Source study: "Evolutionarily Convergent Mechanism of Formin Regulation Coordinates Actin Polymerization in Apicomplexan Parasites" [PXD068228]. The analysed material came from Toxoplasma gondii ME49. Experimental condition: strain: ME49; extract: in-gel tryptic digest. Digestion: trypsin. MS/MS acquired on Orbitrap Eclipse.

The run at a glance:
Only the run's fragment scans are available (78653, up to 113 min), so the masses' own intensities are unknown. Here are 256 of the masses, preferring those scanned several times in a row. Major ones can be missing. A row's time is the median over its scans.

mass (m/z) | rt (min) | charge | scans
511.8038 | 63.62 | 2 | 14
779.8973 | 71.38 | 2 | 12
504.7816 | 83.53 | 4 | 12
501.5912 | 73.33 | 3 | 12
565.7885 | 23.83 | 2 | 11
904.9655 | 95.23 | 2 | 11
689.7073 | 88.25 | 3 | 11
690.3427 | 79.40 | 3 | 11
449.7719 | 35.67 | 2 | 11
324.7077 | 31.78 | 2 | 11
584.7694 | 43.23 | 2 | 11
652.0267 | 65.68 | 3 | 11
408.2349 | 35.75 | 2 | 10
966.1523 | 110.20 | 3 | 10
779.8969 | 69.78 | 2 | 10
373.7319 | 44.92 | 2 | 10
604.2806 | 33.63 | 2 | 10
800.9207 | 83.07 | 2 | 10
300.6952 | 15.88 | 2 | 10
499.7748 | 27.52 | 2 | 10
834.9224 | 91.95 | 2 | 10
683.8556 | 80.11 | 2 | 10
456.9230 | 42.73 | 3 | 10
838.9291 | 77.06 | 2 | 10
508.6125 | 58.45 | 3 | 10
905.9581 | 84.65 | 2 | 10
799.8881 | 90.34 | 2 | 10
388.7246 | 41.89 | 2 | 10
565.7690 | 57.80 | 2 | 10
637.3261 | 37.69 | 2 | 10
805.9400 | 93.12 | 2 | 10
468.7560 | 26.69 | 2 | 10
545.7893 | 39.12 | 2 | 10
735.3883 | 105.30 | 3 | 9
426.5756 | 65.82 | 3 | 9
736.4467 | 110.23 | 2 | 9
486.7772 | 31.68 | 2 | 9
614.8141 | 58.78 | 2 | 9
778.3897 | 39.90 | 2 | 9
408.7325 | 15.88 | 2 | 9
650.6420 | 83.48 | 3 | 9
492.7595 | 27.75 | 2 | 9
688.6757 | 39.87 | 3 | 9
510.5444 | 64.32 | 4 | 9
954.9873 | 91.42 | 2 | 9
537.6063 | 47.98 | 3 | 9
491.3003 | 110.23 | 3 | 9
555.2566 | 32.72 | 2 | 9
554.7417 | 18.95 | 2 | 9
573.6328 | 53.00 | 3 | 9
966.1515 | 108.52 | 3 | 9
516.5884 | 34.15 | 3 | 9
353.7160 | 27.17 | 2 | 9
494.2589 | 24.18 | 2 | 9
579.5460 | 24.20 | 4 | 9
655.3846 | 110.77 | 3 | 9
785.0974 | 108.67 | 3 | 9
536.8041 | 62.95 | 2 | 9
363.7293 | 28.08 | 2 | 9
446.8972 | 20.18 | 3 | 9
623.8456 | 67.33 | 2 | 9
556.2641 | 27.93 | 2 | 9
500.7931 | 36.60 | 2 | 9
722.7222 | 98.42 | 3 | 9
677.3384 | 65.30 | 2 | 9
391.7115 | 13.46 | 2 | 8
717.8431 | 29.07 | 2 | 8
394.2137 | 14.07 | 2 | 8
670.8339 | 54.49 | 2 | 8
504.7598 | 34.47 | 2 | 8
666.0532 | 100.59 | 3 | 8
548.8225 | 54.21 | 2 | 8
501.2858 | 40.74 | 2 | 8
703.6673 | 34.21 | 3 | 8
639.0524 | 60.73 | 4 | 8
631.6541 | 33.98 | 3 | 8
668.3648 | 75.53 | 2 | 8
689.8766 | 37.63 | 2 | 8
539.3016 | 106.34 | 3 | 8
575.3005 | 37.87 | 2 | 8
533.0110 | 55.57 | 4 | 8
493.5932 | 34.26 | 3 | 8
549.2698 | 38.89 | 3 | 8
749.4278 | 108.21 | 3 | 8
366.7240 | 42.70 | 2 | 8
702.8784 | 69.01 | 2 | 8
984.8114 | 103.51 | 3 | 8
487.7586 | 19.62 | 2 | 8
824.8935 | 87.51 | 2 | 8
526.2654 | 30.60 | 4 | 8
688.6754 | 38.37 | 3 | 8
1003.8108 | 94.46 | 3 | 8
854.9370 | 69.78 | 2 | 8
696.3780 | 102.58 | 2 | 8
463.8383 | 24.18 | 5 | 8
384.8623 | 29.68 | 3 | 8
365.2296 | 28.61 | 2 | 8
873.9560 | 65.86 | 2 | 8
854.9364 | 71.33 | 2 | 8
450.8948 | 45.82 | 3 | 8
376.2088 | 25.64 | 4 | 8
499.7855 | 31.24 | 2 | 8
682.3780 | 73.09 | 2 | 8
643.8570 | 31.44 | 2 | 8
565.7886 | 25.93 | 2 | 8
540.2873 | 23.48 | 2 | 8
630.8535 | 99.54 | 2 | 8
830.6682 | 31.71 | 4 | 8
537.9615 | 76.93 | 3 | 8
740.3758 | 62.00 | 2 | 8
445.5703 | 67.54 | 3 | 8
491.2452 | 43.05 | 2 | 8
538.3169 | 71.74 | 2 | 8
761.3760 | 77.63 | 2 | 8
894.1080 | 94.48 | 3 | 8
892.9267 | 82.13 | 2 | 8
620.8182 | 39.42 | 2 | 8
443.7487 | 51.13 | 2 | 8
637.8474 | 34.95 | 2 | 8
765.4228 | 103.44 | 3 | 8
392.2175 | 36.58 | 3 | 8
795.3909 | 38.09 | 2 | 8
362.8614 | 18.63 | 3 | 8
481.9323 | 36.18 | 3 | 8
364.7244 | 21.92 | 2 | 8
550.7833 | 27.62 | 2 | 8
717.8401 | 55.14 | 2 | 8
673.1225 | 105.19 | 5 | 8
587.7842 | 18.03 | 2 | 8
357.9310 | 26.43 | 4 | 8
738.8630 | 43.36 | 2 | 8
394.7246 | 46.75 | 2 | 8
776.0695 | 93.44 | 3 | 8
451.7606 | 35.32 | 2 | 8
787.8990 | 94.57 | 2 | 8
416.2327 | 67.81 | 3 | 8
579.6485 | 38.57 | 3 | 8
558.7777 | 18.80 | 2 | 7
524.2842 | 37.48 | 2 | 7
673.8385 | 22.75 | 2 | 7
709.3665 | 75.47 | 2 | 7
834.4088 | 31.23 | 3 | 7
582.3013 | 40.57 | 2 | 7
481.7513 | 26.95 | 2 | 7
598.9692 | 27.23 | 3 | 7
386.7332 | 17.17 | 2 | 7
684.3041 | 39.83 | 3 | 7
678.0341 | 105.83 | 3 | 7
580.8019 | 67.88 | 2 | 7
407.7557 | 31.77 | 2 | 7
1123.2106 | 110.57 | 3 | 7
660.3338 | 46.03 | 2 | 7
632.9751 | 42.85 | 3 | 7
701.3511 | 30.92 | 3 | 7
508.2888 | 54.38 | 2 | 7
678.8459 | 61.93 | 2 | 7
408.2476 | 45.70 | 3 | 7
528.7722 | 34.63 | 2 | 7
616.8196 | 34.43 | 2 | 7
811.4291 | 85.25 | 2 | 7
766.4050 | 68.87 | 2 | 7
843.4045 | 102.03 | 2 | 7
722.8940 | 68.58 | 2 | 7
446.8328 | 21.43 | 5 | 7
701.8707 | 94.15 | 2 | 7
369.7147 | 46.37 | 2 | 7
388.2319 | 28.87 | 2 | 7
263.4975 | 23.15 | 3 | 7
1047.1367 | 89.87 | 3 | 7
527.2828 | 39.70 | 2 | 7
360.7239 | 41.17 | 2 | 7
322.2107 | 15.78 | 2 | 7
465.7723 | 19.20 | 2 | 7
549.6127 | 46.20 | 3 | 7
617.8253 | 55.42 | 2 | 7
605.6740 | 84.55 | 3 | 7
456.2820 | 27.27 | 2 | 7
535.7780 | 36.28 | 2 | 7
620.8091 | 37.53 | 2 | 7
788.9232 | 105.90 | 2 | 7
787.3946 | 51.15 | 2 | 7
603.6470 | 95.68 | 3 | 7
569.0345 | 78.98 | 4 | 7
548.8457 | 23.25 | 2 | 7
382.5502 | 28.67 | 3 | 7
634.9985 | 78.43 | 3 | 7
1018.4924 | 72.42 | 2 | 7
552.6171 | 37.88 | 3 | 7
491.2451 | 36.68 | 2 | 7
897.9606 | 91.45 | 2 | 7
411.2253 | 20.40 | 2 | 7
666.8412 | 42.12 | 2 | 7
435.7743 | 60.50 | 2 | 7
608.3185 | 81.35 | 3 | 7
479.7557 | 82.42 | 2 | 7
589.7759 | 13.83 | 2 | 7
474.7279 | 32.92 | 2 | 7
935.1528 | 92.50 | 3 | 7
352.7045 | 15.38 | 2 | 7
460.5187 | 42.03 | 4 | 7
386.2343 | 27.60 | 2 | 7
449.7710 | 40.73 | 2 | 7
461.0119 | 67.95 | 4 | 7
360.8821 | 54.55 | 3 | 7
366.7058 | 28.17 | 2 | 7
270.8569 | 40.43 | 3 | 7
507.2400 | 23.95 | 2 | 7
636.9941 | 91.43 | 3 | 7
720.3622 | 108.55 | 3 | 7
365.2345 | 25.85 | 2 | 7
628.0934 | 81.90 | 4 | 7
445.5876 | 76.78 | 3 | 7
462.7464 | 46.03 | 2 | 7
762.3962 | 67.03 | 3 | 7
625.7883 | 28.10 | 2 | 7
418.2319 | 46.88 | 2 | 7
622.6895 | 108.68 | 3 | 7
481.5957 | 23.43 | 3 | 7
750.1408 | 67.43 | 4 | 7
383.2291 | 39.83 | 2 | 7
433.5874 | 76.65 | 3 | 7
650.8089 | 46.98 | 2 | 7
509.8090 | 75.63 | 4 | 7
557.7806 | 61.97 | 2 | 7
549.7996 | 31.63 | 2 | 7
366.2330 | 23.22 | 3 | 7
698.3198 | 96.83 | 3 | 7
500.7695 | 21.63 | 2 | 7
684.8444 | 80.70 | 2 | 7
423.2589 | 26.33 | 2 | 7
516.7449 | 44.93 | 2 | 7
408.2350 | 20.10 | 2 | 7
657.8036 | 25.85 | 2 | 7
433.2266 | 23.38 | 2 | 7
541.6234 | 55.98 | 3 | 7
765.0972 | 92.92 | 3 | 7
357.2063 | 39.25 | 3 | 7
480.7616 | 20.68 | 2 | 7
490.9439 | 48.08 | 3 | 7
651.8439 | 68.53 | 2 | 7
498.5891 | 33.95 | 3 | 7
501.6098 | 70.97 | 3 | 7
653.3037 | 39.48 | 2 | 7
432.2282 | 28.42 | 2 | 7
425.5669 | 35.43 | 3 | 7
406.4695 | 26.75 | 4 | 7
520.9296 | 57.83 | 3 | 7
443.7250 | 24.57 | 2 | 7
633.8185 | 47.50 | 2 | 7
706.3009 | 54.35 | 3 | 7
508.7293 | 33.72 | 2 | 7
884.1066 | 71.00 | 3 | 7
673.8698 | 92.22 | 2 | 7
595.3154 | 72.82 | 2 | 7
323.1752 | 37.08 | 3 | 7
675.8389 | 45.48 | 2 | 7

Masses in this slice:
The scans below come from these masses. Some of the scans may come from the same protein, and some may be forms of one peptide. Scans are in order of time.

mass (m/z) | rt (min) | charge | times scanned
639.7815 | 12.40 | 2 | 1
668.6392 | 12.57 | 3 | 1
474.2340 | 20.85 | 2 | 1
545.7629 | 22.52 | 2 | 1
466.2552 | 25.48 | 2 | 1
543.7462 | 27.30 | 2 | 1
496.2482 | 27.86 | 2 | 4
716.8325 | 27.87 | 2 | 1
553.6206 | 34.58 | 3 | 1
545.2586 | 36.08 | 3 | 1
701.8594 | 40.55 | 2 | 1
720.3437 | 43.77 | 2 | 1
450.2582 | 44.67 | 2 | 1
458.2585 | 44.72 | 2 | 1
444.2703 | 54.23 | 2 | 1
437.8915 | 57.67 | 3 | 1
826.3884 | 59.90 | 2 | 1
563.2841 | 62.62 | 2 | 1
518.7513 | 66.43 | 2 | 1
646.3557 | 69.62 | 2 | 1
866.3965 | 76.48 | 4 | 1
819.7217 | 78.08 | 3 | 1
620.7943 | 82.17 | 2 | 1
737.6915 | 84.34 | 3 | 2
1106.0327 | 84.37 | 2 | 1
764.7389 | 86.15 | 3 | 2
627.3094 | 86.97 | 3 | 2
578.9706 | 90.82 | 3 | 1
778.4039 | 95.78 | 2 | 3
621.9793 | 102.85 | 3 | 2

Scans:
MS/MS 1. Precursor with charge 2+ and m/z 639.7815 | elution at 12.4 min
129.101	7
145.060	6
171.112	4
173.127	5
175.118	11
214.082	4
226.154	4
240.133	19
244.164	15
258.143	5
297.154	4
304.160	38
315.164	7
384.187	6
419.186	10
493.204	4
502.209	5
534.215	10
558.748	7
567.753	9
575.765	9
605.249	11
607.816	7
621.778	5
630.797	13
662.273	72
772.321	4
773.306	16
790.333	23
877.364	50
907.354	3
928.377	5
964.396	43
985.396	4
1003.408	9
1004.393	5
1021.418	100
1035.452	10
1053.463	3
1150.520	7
Interpretation: GSLGSSQGADDER 0.99
Fragment matches:
- b2, 145.060
- internal LG, 171.112
- y1, 175.118
- b3-H2O, 240.133
- b3, 258.143
- b4-H2O, 297.154
- y2, 304.160
- b4, 315.164
- b5-H2O, 384.187
- y3, 419.186
- y10-H2O²⁺, 502.209
- y4, 534.215
- y11-H2O²⁺, 558.748
- y11²⁺, 567.753
- y5, 605.249
- y6, 662.273
- y7-H2O, 772.321
- y7-NH3, 773.306
- y7, 790.333
- y8, 877.364
- y9, 964.396
- y10-H2O, 1003.408
- y10-NH3, 1004.393
- y10, 1021.418

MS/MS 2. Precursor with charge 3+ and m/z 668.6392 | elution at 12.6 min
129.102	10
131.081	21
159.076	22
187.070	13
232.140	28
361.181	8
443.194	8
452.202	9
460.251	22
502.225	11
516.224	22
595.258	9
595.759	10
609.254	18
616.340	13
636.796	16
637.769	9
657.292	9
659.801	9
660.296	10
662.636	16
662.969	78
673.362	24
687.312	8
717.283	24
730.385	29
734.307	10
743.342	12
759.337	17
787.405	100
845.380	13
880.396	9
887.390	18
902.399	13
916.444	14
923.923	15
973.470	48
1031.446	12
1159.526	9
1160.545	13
Interpretation: SAGDRDDKGEGEGGGGVVEGR 0.99
Fragment matches:
- a2, 131.081
- b2, 159.076
- internal GE, 187.070
- y2, 232.140
- y3, 361.181
- b9-NH3²⁺, 443.194
- y4, 460.251
- b10²⁺, 516.224
- b12²⁺, 609.254
- y6, 616.340
- b13²⁺, 637.769
- prec-H2O³⁺, 662.636
- prec-NH3³⁺, 662.969
- y7, 673.362
- b7, 717.283
- y8, 730.385
- y16²⁺, 759.337
- y9, 787.405
- b8, 845.380
- b9, 902.399
- y10, 916.444
- y11, 973.470
- b10, 1031.446
- y13, 1159.526

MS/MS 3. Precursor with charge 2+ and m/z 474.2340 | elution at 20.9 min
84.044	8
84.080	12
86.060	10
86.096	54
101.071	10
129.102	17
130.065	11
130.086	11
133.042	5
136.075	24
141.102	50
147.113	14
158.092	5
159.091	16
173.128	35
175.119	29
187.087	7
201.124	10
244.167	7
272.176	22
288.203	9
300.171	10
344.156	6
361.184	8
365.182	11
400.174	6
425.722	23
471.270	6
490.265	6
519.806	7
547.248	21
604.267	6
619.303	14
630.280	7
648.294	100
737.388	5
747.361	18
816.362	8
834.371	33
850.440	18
Interpretation: IWTGEGER 0.99
Fragment matches:
- imm(E-H2O), 84.044
- imm(L/I), 86.096
- y1-NH3, 158.092
- imm(W), 159.091
- y1, 175.119
- a2, 272.176
- b2, 300.171
- y3-NH3, 344.156
- y3, 361.184
- y5, 547.248
- y6-H2O, 630.280
- y6, 648.294
- y7-H2O, 816.362
- y7, 834.371

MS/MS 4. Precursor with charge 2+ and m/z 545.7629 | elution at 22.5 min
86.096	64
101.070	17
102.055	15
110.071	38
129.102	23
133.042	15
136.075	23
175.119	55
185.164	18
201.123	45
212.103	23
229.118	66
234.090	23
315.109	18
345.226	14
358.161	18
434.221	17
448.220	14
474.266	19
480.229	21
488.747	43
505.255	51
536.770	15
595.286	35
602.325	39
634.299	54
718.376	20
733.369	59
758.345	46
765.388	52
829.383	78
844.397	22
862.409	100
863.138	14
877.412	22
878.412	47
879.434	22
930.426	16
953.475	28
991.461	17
Interpretation: VEEVEAVC[+57.0215]R 0.99
Fragment matches:
- imm(E), 102.055
- imm(C(cam)), 133.042
- y1, 175.119
- a2, 201.123
- b2, 229.118
- b3, 358.161
- y3, 434.221
- y4, 505.255
- y5, 634.299
- y6, 733.369
- y7-H2O, 844.397
- y7, 862.409
- y8, 991.461

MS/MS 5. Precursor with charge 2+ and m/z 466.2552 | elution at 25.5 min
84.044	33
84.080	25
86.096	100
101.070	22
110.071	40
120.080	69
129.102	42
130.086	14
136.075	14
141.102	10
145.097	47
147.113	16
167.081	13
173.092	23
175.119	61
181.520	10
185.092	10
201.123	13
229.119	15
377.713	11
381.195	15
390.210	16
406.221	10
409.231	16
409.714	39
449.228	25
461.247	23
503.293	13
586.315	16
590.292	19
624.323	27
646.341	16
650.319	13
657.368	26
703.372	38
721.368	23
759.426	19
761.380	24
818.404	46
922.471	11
Interpretation: LPAM[+15.9949]LSGAR 0.99
Fragment matches:
- imm(L/I), 86.096
- y1, 175.119
- y8-CH4SO²⁺, 377.713
- y4, 390.210
- y8²⁺, 409.714
- y5, 503.293
- y6, 650.319
- y7-CH4SO, 657.368
- y7, 721.368
- y8, 818.404

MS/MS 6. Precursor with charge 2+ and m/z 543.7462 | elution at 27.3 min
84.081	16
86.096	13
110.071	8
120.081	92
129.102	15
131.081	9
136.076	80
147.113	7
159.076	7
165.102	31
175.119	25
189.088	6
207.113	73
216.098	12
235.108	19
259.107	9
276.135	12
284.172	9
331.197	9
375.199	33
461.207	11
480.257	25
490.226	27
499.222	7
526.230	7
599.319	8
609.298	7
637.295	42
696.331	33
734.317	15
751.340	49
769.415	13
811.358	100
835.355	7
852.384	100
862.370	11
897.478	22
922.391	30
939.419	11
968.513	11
Interpretation: FQDSEGFTR 0.99
Fragment matches:
- imm(F), 120.081
- y1, 175.119
- b2-NH3, 259.107
- b2, 276.135
- y8-H2O²⁺, 461.207
- y4, 480.257
- y5, 609.298
- y6, 696.331
- y7, 811.358
- y8-NH3, 922.391
- y8, 939.419

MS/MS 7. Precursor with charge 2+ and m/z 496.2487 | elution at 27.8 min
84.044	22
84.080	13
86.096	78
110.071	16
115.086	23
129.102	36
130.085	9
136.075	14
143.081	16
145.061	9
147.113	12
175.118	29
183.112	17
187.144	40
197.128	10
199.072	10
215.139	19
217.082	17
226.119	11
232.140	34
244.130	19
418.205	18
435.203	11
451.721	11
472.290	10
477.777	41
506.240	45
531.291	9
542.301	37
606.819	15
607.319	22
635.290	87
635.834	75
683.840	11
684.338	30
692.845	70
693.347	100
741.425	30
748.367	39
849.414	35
Interpretation: AATLEAMER 0.99
Fragment matches:
- imm(E-H2O), 84.044
- imm(L/I), 86.096
- a2, 115.086
- b2, 143.081
- y1, 175.118
- b3-H2O, 226.119
- b3, 244.130
- y3, 435.203
- y8-H2O²⁺, 451.721
- y4, 506.240
- y5, 635.290
- y6, 748.367
- y7, 849.414

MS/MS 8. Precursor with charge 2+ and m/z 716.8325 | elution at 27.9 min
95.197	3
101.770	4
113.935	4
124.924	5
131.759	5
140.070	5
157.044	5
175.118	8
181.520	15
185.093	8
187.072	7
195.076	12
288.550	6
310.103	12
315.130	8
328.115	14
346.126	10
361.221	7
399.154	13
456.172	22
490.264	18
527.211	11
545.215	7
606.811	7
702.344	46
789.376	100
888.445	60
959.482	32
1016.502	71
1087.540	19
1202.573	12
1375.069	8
Interpretation: ETDAGAVSPDEVSR 0.99
Fragment matches:
- y1, 175.118
- internal SP, 185.093
- internal DA, 187.072
- internal DAGA, 315.130
- b3-H2O, 328.115
- b3, 346.126
- y3, 361.221
- b4-H2O, 399.154
- b5-H2O, 456.172
- y4, 490.264
- b6-H2O, 527.211
- y6, 702.344
- y7, 789.376
- y8, 888.445
- y9, 959.482
- y10, 1016.502
- y11, 1087.540
- y12, 1202.573

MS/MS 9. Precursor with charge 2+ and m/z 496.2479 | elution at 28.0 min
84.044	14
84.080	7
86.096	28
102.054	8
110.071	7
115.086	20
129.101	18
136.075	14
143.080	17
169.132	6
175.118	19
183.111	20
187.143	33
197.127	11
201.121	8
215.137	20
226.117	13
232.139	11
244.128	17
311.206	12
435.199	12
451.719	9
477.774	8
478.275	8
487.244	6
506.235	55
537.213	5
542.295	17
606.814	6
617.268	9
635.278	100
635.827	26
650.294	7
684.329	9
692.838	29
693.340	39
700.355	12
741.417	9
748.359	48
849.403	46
Same precursor as scan 7 and at about the same time. The peaks in common include that scan's b2, b3, y1, y3, y4, y5, y6 and y7.
Interpretation: AATLEAMER 0.99
Fragment matches:
- imm(E-H2O), 84.044
- imm(L/I), 86.096
- imm(E), 102.054
- a2, 115.086
- b2, 143.080
- y1, 175.118
- internal TL-CO, 187.143
- internal TL-H2O, 197.127
- internal TL, 215.137
- b3-H2O, 226.117
- b3, 244.128
- y3, 435.199
- y8-H2O²⁺, 451.719
- y4, 506.235
- y5-H2O, 617.268
- y5, 635.278
- y6, 748.359
- y7, 849.403

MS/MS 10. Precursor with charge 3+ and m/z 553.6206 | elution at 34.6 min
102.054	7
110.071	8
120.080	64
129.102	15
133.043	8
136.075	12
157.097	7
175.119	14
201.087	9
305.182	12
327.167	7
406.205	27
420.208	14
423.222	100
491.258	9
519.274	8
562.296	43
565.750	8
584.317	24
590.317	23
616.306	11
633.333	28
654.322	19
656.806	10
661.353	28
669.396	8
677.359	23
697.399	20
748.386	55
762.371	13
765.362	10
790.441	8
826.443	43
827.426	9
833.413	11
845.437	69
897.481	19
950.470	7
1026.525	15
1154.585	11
Interpretation: RLEQGLEAEAGVGSSR 0.99
Fragment matches:
- imm(E), 102.054
- y1, 175.119
- y4, 406.205
- y6, 562.296
- b5, 584.317
- y7-NH3, 616.306
- y7, 633.333
- b6, 697.399
- y8, 762.371
- b7, 826.443
- y9, 833.413
- b8, 897.481
- b9, 1026.525
- b11, 1154.585

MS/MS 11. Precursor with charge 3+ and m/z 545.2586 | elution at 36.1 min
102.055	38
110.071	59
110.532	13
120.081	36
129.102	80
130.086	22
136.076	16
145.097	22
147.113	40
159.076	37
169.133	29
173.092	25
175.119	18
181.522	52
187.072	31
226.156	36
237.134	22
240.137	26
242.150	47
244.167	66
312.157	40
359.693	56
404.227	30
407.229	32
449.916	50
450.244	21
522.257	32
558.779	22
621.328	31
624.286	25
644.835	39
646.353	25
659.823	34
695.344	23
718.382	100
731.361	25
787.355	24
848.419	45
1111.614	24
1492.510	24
Interpretation: DAEKVEDEPVDYPK 0.99
Fragment matches:
- imm(E), 102.055
- y1-H2O, 129.102
- y1-NH3, 130.086
- imm(Y), 136.076
- y1, 147.113
- a2, 159.076
- b2, 187.072
- y2-H2O, 226.156
- y2, 244.167
- internal PVD, 312.157
- y6²⁺, 359.693
- y3, 407.229
- y4, 522.257
- y5, 621.328
- y11²⁺, 659.823
- y6, 718.382
- b7, 787.355

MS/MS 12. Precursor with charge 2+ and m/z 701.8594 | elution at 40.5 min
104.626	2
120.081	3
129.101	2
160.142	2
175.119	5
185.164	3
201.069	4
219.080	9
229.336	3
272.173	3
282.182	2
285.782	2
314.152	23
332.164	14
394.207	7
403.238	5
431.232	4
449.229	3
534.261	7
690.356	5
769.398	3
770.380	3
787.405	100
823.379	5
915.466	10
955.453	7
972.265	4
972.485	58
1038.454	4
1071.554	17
Interpretation: MSLVGQPGVSQSGR 0.99
Fragment matches:
- y1, 175.119
- b2-H2O, 201.069
- b2, 219.080
- b3-H2O, 314.152
- b3, 332.164
- y8²⁺, 394.207
- a4, 403.238
- b4, 431.232
- y9-H2O²⁺, 449.229
- y5, 534.261
- y7, 690.356
- y8-H2O, 769.398
- b8, 770.380
- y8, 787.405
- y9, 915.466
- y10-NH3, 955.453
- y10, 972.485
- y11, 1071.554

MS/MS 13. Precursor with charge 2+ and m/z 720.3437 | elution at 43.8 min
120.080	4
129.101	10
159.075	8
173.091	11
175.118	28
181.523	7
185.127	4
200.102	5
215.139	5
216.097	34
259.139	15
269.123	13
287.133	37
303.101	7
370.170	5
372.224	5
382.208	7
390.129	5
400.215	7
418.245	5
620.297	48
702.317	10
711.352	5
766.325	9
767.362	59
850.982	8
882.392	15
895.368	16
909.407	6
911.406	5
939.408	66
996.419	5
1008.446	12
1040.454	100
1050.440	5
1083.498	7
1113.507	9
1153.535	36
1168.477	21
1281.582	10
Interpretation: SAGALTGDFPSSSSR 0.99
Fragment matches:
- imm(F), 120.080
- b2, 159.075
- y1, 175.118
- internal AL, 185.127
- internal AGA, 200.102
- internal LT, 215.139
- b3, 216.097
- a4, 259.139
- b4-H2O, 269.123
- b4, 287.133
- a5, 372.224
- b5-H2O, 382.208
- b5, 400.215
- y6, 620.297
- y7, 767.362
- y8, 882.392
- y9, 939.408
- y10, 1040.454
- y11, 1153.535
- y13, 1281.582

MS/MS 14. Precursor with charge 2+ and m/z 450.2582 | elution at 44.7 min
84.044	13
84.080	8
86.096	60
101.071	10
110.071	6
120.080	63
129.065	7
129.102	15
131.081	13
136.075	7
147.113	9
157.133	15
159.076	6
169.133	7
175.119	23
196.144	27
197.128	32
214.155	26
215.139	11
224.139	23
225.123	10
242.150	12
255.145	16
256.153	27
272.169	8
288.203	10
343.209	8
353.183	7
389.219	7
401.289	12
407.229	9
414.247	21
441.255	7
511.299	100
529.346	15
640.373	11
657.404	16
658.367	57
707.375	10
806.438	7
Interpretation: QLFPAAPR 0.99
Fragment matches:
- imm(Q-NH3), 84.044
- imm(L/I), 86.096
- a1, 101.071
- imm(F), 120.080
- y1, 175.119
- a2, 214.155
- b2-H2O, 224.139
- b2-NH3, 225.123
- b2, 242.150
- y2-NH3, 255.145
- y5²⁺, 256.153
- y2, 272.169
- y3, 343.209
- b3, 389.219
- y4, 414.247
- prec-H2O²⁺, 441.255
- y5, 511.299
- y6, 658.367

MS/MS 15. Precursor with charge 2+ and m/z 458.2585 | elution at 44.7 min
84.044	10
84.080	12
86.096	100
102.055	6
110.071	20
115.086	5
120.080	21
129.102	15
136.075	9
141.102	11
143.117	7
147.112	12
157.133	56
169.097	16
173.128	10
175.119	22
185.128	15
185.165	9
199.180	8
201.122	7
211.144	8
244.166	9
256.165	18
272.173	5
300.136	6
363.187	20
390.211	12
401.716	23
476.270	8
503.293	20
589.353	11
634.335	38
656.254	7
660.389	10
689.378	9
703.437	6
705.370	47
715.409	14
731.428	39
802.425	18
Against scan 5, this peptide measures about 15.99 Da lighter. Recurring here: that scan's y1, y4 and y5. Shifted by that mass, divided by the ion's charge: that scan's y6 to 634.335, y7 to 705.370, y8 to 802.425, y8²⁺ to 401.716.
Interpretation: LPAMLSGAR 0.99
Fragment matches:
- imm(L/I), 86.096
- internal PA-CO, 141.102
- internal PA, 169.097
- internal LS-CO, 173.128
- y1, 175.119
- internal LS, 201.122
- b2, 211.144
- internal PAM, 300.136
- y4, 390.211
- y8²⁺, 401.716
- y5, 503.293
- y6, 634.335
- y7, 705.370
- y8, 802.425

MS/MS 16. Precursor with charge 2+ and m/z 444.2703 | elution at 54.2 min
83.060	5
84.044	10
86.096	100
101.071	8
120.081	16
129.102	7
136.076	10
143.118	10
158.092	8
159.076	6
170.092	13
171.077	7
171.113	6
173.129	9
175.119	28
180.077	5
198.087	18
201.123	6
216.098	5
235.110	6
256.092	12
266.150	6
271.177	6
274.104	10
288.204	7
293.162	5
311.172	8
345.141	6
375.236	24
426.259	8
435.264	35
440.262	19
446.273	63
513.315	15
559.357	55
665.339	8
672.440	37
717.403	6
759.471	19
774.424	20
Interpretation: QSLLASLR 0.99
Fragment matches:
- imm(Q-NH3), 84.044
- imm(L/I), 86.096
- a1, 101.071
- y1-NH3, 158.092
- internal AS, 159.076
- internal SL-CO, 173.129
- y1, 175.119
- b2-H2O, 198.087
- internal SL, 201.123
- b2, 216.098
- y2-NH3, 271.177
- y2, 288.204
- b3-H2O, 311.172
- y3, 375.236
- prec-H2O²⁺, 435.264
- y4, 446.273
- y5, 559.357
- y6, 672.440
- y7, 759.471

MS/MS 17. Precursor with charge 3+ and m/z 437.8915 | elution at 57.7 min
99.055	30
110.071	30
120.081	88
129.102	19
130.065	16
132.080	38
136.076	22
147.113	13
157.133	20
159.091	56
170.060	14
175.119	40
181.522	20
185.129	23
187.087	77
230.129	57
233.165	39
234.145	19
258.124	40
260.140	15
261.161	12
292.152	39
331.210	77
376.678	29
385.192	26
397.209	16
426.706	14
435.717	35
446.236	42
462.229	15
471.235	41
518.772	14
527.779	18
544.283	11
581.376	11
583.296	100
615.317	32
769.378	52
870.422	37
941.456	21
Interpretation: AWLATWHDGVR 0.99
Fragment matches:
- imm(H), 110.071
- internal LA-CO, 157.133
- imm(W), 159.091
- y1, 175.119
- internal LA, 185.129
- a2, 230.129
- b2, 258.124
- y5²⁺, 292.152
- y3, 331.210
- y6-NH3²⁺, 376.678
- y6²⁺, 385.192
- y7-H2O²⁺, 426.706
- y7²⁺, 435.717
- y4, 446.236
- y8-H2O²⁺, 462.229
- y8²⁺, 471.235
- y9-H2O²⁺, 518.772
- y9²⁺, 527.779
- y5, 583.296
- y6, 769.378
- y7, 870.422
- y8, 941.456

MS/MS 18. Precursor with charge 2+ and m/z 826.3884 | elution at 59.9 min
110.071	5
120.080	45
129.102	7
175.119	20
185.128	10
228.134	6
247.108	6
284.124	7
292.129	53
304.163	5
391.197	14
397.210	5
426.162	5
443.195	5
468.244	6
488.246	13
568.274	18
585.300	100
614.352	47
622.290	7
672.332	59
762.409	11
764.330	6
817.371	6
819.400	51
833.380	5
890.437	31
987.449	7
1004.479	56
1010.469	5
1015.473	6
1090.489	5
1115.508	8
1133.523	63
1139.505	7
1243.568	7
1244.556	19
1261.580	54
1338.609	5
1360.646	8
Interpretation: SGFVQENAFSPPSER 0.99
Fragment matches:
- imm(F), 120.080
- y1, 175.119
- internal VQ, 228.134
- b3, 292.129
- y2, 304.163
- b4, 391.197
- y4, 488.246
- y5-NH3, 568.274
- y5, 585.300
- y11-H2O²⁺, 622.290
- y6, 672.332
- y7, 819.400
- b8, 833.380
- y8, 890.437
- y9-NH3, 987.449
- y9, 1004.479
- y10-H2O, 1115.508
- y10, 1133.523
- b12-H2O, 1243.568
- b12-NH3, 1244.556
- b12, 1261.580
- y12, 1360.646

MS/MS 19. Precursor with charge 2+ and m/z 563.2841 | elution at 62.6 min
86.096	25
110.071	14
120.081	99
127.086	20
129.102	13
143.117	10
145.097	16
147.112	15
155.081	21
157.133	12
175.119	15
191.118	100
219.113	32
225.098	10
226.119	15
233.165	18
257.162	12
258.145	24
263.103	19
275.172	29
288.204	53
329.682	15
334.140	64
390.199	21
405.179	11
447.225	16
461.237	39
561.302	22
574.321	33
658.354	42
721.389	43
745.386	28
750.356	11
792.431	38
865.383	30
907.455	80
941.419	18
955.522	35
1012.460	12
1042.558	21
Interpretation: AFDAFLADQK 0.99
Fragment matches:
- imm(L/I), 86.096
- imm(F), 120.081
- y1-H2O, 129.102
- y1, 147.112
- a2, 191.118
- b2, 219.113
- y2-H2O, 257.162
- y2-NH3, 258.145
- internal FD, 263.103
- y2, 275.172
- b3, 334.140
- y3, 390.199
- b4, 405.179
- internal DAFL, 447.225
- y4, 461.237
- y5, 574.321
- y6, 721.389
- y7, 792.431
- y8, 907.455
Likely also present: GPAAVLHSPLSPTGDLR/3 at m/z 563.31, with b2 155.081, y1 175.119, b3 226.119, y2 288.204, y5 561.302, y6 658.354, y7 745.386, y9 955.522, y10 1042.558

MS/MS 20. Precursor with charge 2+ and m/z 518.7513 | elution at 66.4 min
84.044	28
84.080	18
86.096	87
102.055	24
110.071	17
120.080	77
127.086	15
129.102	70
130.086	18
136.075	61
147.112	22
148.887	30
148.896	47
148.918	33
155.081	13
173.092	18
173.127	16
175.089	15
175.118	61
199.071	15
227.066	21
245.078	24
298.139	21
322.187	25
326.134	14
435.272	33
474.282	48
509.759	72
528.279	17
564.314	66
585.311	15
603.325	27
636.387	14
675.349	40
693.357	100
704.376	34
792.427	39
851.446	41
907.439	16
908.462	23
Interpretation: EDVEELFR 0.99
Fragment matches:
- imm(E-H2O), 84.044
- imm(L/I), 86.096
- a1, 102.055
- imm(F), 120.080
- y1, 175.118
- b2-H2O, 227.066
- b2, 245.078
- y2, 322.187
- b3-H2O, 326.134
- y3, 435.272
- y4, 564.314
- y5-H2O, 675.349
- y5, 693.357
- y6, 792.427
Likely also present: QGFTEWIR/2 at m/z 518.76, with y3 474.282, y4 603.325, y5 704.376, y6 851.446, y7 908.462

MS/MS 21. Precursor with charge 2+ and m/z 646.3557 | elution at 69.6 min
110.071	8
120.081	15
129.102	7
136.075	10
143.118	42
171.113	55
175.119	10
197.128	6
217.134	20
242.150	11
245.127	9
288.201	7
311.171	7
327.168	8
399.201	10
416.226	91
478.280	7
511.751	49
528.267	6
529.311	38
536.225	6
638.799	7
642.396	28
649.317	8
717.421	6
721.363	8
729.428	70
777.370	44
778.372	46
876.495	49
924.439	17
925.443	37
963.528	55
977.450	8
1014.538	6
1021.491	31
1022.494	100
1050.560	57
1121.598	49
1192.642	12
Interpretation: VAASSFSLLPSGR 0.99
Fragment matches:
- imm(F), 120.081
- a2, 143.118
- b2, 171.113
- y1, 175.119
- b3, 242.150
- b4-H2O, 311.171
- y4-NH3, 399.201
- y4, 416.226
- y5, 529.311
- y6, 642.396
- y7, 729.428
- y9, 963.528
- y10, 1050.560
- y11, 1121.598
- y12, 1192.642
Likely also present: GIVPFGAINC[+57.0215]SR/2 at m/z 645.84, with y4 536.225, y7 777.370, y8 924.439, y9 1021.491

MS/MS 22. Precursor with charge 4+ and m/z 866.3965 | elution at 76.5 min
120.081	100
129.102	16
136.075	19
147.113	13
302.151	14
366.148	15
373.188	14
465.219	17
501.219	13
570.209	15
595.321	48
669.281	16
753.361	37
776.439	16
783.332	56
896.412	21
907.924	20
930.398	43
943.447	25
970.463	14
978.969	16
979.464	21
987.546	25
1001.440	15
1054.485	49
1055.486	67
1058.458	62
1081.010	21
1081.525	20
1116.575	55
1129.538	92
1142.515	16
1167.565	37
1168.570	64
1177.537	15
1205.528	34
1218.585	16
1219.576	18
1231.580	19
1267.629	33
Interpretation: HSTDEVGGFAGFPGFAASHC[+57.0215]GEKPGGEGPSFLQK 0.90
Fragment matches:
- imm(F), 120.081
- y1-H2O, 129.102
- y1, 147.113
- internal GFP, 302.151
- internal AGFP, 373.188
- b10²⁺, 501.219
- b5, 570.209
- b6, 669.281
- y22³⁺, 753.361
- y7, 776.439
- b8, 783.332
- y17²⁺, 907.924
- b9, 930.398
- y18²⁺, 943.447
- y19-NH3²⁺, 970.463
- y19²⁺, 978.969
- y19²⁺+i, 979.464
- b10, 1001.440
- b11, 1058.458
- y21²⁺, 1081.010
- y11, 1116.575
- y22²⁺, 1129.538
- a12, 1177.537
- b12, 1205.528
- y24²⁺, 1231.580

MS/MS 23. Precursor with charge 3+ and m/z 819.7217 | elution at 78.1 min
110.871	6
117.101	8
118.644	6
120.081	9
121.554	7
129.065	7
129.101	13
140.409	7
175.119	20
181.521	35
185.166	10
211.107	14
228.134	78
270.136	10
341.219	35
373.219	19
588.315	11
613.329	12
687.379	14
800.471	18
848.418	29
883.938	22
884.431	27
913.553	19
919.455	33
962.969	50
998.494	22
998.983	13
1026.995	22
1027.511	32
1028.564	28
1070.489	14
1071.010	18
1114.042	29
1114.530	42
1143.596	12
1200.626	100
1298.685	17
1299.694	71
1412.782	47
Interpretation: ETSSGASAATSDLSREDVEELFR 0.90
Fragment matches:
- imm(F), 120.081
- y1, 175.119
- y14²⁺, 848.418
- y15²⁺, 883.938
- y16²⁺, 919.455
- y17²⁺, 962.969
- y18²⁺, 998.494
- y19²⁺, 1026.995
- y21²⁺, 1114.042
Likely also present: VQIVGDDLLVTNPTR/2 at m/z 820.45, with b2 228.134, b3 341.219, y3 373.219, y5 588.315, y6 687.379, y7 800.471, y8 913.553, y11 1200.626, y12 1299.694, y13 1412.782

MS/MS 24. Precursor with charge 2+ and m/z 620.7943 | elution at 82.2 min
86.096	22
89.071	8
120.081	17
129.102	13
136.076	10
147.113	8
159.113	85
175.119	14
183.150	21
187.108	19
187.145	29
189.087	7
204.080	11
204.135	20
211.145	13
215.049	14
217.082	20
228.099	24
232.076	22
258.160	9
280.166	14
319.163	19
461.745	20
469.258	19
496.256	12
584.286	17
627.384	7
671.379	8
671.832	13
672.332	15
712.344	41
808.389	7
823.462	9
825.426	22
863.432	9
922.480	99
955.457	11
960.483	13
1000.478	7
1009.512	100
Interpretation: AC[+57.0215]SPLQDFFR 0.99
Fragment matches:
- imm(L/I), 86.096
- imm(F), 120.081
- y1, 175.119
- internal PL-CO, 183.150
- a2, 204.080
- internal PL, 211.145
- b2, 232.076
- y7²⁺, 461.745
- y3, 469.258
- y8-H2O²⁺, 496.256
- y4, 584.286
- y5, 712.344
- y6, 825.426
- y7, 922.480
- y8, 1009.512

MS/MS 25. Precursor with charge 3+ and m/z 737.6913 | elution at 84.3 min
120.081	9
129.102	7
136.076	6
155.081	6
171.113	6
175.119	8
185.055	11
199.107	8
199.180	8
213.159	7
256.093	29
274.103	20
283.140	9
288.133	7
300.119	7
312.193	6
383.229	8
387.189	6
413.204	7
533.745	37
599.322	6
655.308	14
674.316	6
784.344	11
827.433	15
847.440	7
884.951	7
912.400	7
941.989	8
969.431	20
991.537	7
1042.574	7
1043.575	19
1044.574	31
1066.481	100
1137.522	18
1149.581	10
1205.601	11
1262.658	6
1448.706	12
Interpretation: DSALASFAPTLAPGQESEYTR 0.99
Fragment matches:
- imm(F), 120.081
- imm(Y), 136.076
- internal PG, 155.081
- internal PT-CO, 171.113
- y1, 175.119
- b2-H2O, 185.055
- internal PT, 199.107
- b3-H2O, 256.093
- b3, 274.103
- internal PGQ, 283.140
- internal PTL, 312.193
- internal APTL, 383.229
- b4, 387.189
- y9²⁺, 533.745
- y5, 655.308
- b7-H2O, 674.316
- y6, 784.344
- y7, 912.400
- y8, 969.431
- y9, 1066.481
- y10, 1137.522
- y13, 1448.706

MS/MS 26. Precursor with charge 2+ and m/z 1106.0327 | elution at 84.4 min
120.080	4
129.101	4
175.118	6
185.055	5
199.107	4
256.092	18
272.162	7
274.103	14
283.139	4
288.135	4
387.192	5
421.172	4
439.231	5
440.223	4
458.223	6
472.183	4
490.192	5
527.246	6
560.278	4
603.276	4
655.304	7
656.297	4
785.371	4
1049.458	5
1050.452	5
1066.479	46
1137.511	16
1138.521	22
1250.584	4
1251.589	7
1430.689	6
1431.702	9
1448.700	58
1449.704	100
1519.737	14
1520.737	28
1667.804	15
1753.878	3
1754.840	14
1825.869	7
Same neutral mass as scan 25, at another charge and at about the same time. Shared peaks include scan 25's b3, b4, y1, y5, y9, y10 and y13.
Interpretation: DSALASFAPTLAPGQESEYTR 0.99
Fragment matches:
- imm(F), 120.080
- y1, 175.118
- b2-H2O, 185.055
- internal PT, 199.107
- b3-H2O, 256.092
- internal SAL, 272.162
- b3, 274.103
- internal PGQ, 283.139
- b4, 387.192
- y3, 439.231
- b5, 458.223
- b6-H2O, 527.246
- y5, 655.304
- y9-NH3, 1049.458
- y9-NH3+i, 1050.452
- y9, 1066.479
- y10, 1137.511
- y11, 1250.584
- y11+i, 1251.589
- y13-H2O, 1430.689
- y13-H2O+i, 1431.702
- y13, 1448.700
- y13+i, 1449.704
- y14, 1519.737
- b18-H2O, 1754.840

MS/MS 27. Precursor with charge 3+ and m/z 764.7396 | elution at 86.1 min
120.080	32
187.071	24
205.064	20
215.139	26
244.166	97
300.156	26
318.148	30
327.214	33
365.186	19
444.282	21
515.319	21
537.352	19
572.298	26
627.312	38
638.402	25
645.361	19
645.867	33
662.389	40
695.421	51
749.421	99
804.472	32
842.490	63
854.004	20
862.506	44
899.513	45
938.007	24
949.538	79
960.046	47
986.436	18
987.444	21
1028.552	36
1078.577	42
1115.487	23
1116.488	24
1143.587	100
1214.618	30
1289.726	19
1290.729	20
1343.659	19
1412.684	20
Interpretation: VARPLTGFGEDAESLSFASLPK 0.90
Fragment matches:
- imm(F), 120.080
- internal GE, 187.071
- internal LT, 215.139
- y2, 244.166
- b3, 327.214
- y4, 444.282
- y5, 515.319
- b5, 537.352
- b11²⁺, 572.298
- b6, 638.402
- y6-NH3, 645.361
- y6, 662.389
- b7, 695.421
- y7, 749.421
- b8, 842.490
- y8, 862.506
- b9, 899.513
- y9, 949.538
- b10, 1028.552
- y10, 1078.577
- b11, 1143.587
- b12, 1214.618
- b13, 1343.659
- b14-H2O, 1412.684

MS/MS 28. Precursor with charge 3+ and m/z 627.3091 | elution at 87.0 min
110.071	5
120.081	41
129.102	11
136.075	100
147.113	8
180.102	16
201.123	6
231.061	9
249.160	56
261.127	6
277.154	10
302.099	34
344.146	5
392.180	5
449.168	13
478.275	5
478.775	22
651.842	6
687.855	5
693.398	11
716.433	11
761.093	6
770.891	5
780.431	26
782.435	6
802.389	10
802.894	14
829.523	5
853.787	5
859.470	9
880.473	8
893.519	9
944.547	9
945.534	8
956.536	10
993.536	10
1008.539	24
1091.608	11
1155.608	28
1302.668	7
Interpretation: YLDDAFFDLSSAM[+15.9949]LKK 0.99
Fragment matches:
- imm(F), 120.081
- y1-H2O, 129.102
- imm(Y), 136.075
- y1, 147.113
- internal LS, 201.123
- internal DD, 231.061
- a2, 249.160
- internal M[+15.9949]L, 261.127
- b2, 277.154
- internal DDA, 302.099
- internal LDD, 344.146
- b3, 392.180
- internal DDAF, 449.168
- y11²⁺, 651.842
- y6, 693.398
- y7-CH4SO, 716.433
- y7, 780.431
- y14²⁺, 802.389
- y14²⁺+i, 802.894
- y8, 893.519
- y9-CH4SO, 944.547
- y9, 1008.539
- y10-CH4SO, 1091.608
- y10, 1155.608
- y11, 1302.668

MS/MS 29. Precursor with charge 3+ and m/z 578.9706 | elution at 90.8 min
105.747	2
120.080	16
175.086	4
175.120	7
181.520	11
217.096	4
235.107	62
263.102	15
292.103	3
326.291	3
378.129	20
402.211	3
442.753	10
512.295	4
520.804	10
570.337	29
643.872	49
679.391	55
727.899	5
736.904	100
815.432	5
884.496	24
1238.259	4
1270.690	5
Interpretation: DFDAFVRPPGLTPFR 0.99
Fragment matches:
- imm(F), 120.080
- y1, 175.120
- a2, 235.107
- b2, 263.102
- b3, 378.129
- y3-NH3, 402.211
- y8²⁺, 442.753
- y9-NH3²⁺, 512.295
- y9²⁺, 520.804
- y10²⁺, 570.337
- y11²⁺, 643.872
- y12²⁺, 679.391
- y13-H2O²⁺, 727.899
- y13²⁺, 736.904
- y8, 884.496

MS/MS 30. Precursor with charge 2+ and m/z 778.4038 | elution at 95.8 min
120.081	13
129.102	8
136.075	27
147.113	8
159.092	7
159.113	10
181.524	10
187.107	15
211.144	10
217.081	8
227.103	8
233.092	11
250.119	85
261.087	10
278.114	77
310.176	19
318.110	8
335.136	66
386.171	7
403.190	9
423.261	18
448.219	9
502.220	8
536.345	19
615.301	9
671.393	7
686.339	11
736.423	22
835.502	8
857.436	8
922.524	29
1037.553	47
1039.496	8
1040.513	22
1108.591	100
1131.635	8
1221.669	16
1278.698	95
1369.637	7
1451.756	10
Interpretation: NYGLADSVAEILYK 0.99
Fragment matches:
- y1-H2O, 129.102
- imm(Y), 136.075
- y1, 147.113
- internal SV-CO, 159.113
- internal SV, 187.107
- a2, 250.119
- b2-NH3, 261.087
- b2, 278.114
- y2, 310.176
- b3-NH3, 318.110
- b3, 335.136
- y3, 423.261
- b4, 448.219
- y4, 536.345
- y6, 736.423
- y8, 922.524
- y9, 1037.553
- y10, 1108.591
- y11, 1221.669
- y12, 1278.698

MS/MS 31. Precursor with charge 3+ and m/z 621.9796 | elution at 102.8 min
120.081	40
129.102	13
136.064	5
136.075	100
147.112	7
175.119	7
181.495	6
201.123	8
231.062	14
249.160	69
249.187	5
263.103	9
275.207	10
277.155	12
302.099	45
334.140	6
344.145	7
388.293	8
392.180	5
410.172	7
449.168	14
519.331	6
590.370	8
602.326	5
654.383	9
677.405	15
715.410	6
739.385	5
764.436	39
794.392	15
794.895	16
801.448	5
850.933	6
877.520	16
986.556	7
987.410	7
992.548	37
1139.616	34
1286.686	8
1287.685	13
Against scan 28, the neutral mass is about 15.99 Da lighter. The peaks in common include scan 28's b2, b3 and y1. Shifted by that mass: that scan's y6 to 677.405, y7 to 764.436, y8 to 877.520, y9 to 992.548, y10 to 1139.616.
Interpretation: YLDDAFFDLSSAMLKK 0.99
Fragment matches:
- imm(F), 120.081
- y1-H2O, 129.102
- imm(Y), 136.075
- y1, 147.112
- internal LS, 201.123
- internal DD, 231.062
- a2, 249.160
- internal FD, 263.103
- y2, 275.207
- b2, 277.155
- internal DDA, 302.099
- internal DAF, 334.140
- internal LDD, 344.145
- y3, 388.293
- b3, 392.180
- internal FFD, 410.172
- internal DDAF, 449.168
- y4, 519.331
- y5, 590.370
- y6, 677.405
- y7, 764.436
- y14²⁺, 794.392
- y14²⁺+i, 794.895
- y15²⁺, 850.933
- y8, 877.520
- b8, 987.410
- y9, 992.548
- y10, 1139.616
- y11, 1286.686

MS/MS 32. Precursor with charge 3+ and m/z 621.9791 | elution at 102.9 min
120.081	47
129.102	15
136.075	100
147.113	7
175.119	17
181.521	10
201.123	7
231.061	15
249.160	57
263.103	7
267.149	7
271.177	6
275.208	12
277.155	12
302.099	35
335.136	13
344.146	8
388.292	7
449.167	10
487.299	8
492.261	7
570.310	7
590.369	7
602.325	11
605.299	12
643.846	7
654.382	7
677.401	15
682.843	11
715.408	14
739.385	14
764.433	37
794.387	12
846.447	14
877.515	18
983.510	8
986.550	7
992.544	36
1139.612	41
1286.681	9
The same precursor as scan 31 and at about the same time. Shared peaks include that scan's y5, y6, y7, y8, y9, y10, y11 and y14²⁺.
Interpretation: YLDDAFFDLSSAMLKK 0.99
Fragment matches:
- imm(F), 120.081
- y1-H2O, 129.102
- imm(Y), 136.075
- y1, 147.113
- internal LS, 201.123
- internal DD, 231.061
- a2, 249.160
- internal FD, 263.103
- y2, 275.208
- b2, 277.155
- internal DDA, 302.099
- internal LDD, 344.146
- y3, 388.292
- internal DDAF, 449.167
- y10²⁺, 570.310
- y5, 590.369
- y11²⁺, 643.846
- y6, 677.401
- y7, 764.433
- y14²⁺, 794.387
- y8, 877.515
- y9, 992.544
- y10, 1139.612
- y11, 1286.681

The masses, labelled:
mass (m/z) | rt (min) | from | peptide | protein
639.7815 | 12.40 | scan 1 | GSLGSSQGADDER | AP2XII1
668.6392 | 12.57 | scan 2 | SAGDRDDKGEGEGGGGVVEGR | AP2XII1
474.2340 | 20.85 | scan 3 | IWTGEGER | AP2XII1
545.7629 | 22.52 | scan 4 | VEEVEAVC[+57.0215]R | AP2XII1
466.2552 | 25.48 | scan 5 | LPAM[+15.9949]LSGAR | AP2XII1
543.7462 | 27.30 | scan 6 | FQDSEGFTR | AP2XII1
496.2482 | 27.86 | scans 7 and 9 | AATLEAMER | Ankyrin repeat-containing protein (S8EQB0)
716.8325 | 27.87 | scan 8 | ETDAGAVSPDEVSR | AP2XII1
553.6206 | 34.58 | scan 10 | RLEQGLEAEAGVGSSR | AP2XII1
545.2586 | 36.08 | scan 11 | DAEKVEDEPVDYPK | AP2XII1
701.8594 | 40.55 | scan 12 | MSLVGQPGVSQSGR | AP2XII1
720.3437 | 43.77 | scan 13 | SAGALTGDFPSSSSR | AP2XII1
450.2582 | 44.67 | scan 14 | QLFPAAPR | AP2XII1
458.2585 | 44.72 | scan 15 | LPAMLSGAR | AP2XII1
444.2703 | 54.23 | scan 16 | QSLLASLR | AP2XII1
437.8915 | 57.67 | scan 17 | AWLATWHDGVR | AP2XII1
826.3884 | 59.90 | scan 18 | SGFVQENAFSPPSER | AP2XII1
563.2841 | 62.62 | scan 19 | AFDAFLADQK | AP2XII1
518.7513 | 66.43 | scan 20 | EDVEELFR | AP2XII1
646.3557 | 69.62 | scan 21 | VAASSFSLLPSGR | AP2XII1
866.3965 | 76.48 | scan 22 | HSTDEVGGFAGFPGFAASHC[+57.0215]GEKPGGEGPSFLQK | AP2XII1
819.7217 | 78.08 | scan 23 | ETSSGASAATSDLSREDVEELFR | AP2XII1
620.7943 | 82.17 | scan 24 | AC[+57.0215]SPLQDFFR | AP2XII1
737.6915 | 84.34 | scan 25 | DSALASFAPTLAPGQESEYTR | AP2XII1
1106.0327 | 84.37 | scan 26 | DSALASFAPTLAPGQESEYTR | AP2XII1
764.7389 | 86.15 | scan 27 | VARPLTGFGEDAESLSFASLPK | AP2XII1
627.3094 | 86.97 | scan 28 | YLDDAFFDLSSAM[+15.9949]LKK | Ankyrin repeat-containing protein (S8EQB0)
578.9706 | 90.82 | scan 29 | DFDAFVRPPGLTPFR | AP2XII1
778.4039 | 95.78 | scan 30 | NYGLADSVAEILYK | Ankyrin repeat-containing protein (S8EQB0)
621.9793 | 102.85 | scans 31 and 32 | YLDDAFFDLSSAMLKK | Ankyrin repeat-containing protein (S8EQB0)

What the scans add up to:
- Scans 1, 2, 3, 4, 5, 6, 8, 10, 11, 12, 13, 14, 15, 16, 17, 18, 19, 20, 21, 22, 23, 24, 25, 26, 27 and 29: 24 peptides of AP2 domain transcription factor AP2XII-1 (AP2XII1, S8EQW3). These scans cover residues 98-122, 167-190, 210-230, 239-248, 274-296, 332-339, 413-427, 500-521, 685-695, 720-733, 746-755, 761-773, 778-790, 807-815, 856-904, 942-949, 1007-1020, 1038-1066 and 1181-1194 of its 2282 residues.
- Scans 7, 9, 28, 30, 31 and 32: 3 peptides of Ankyrin repeat-containing protein (TGME49_216680, S8EQB0). These scans cover residues 289-302, 307-322 and 349-357 of its 397 residues.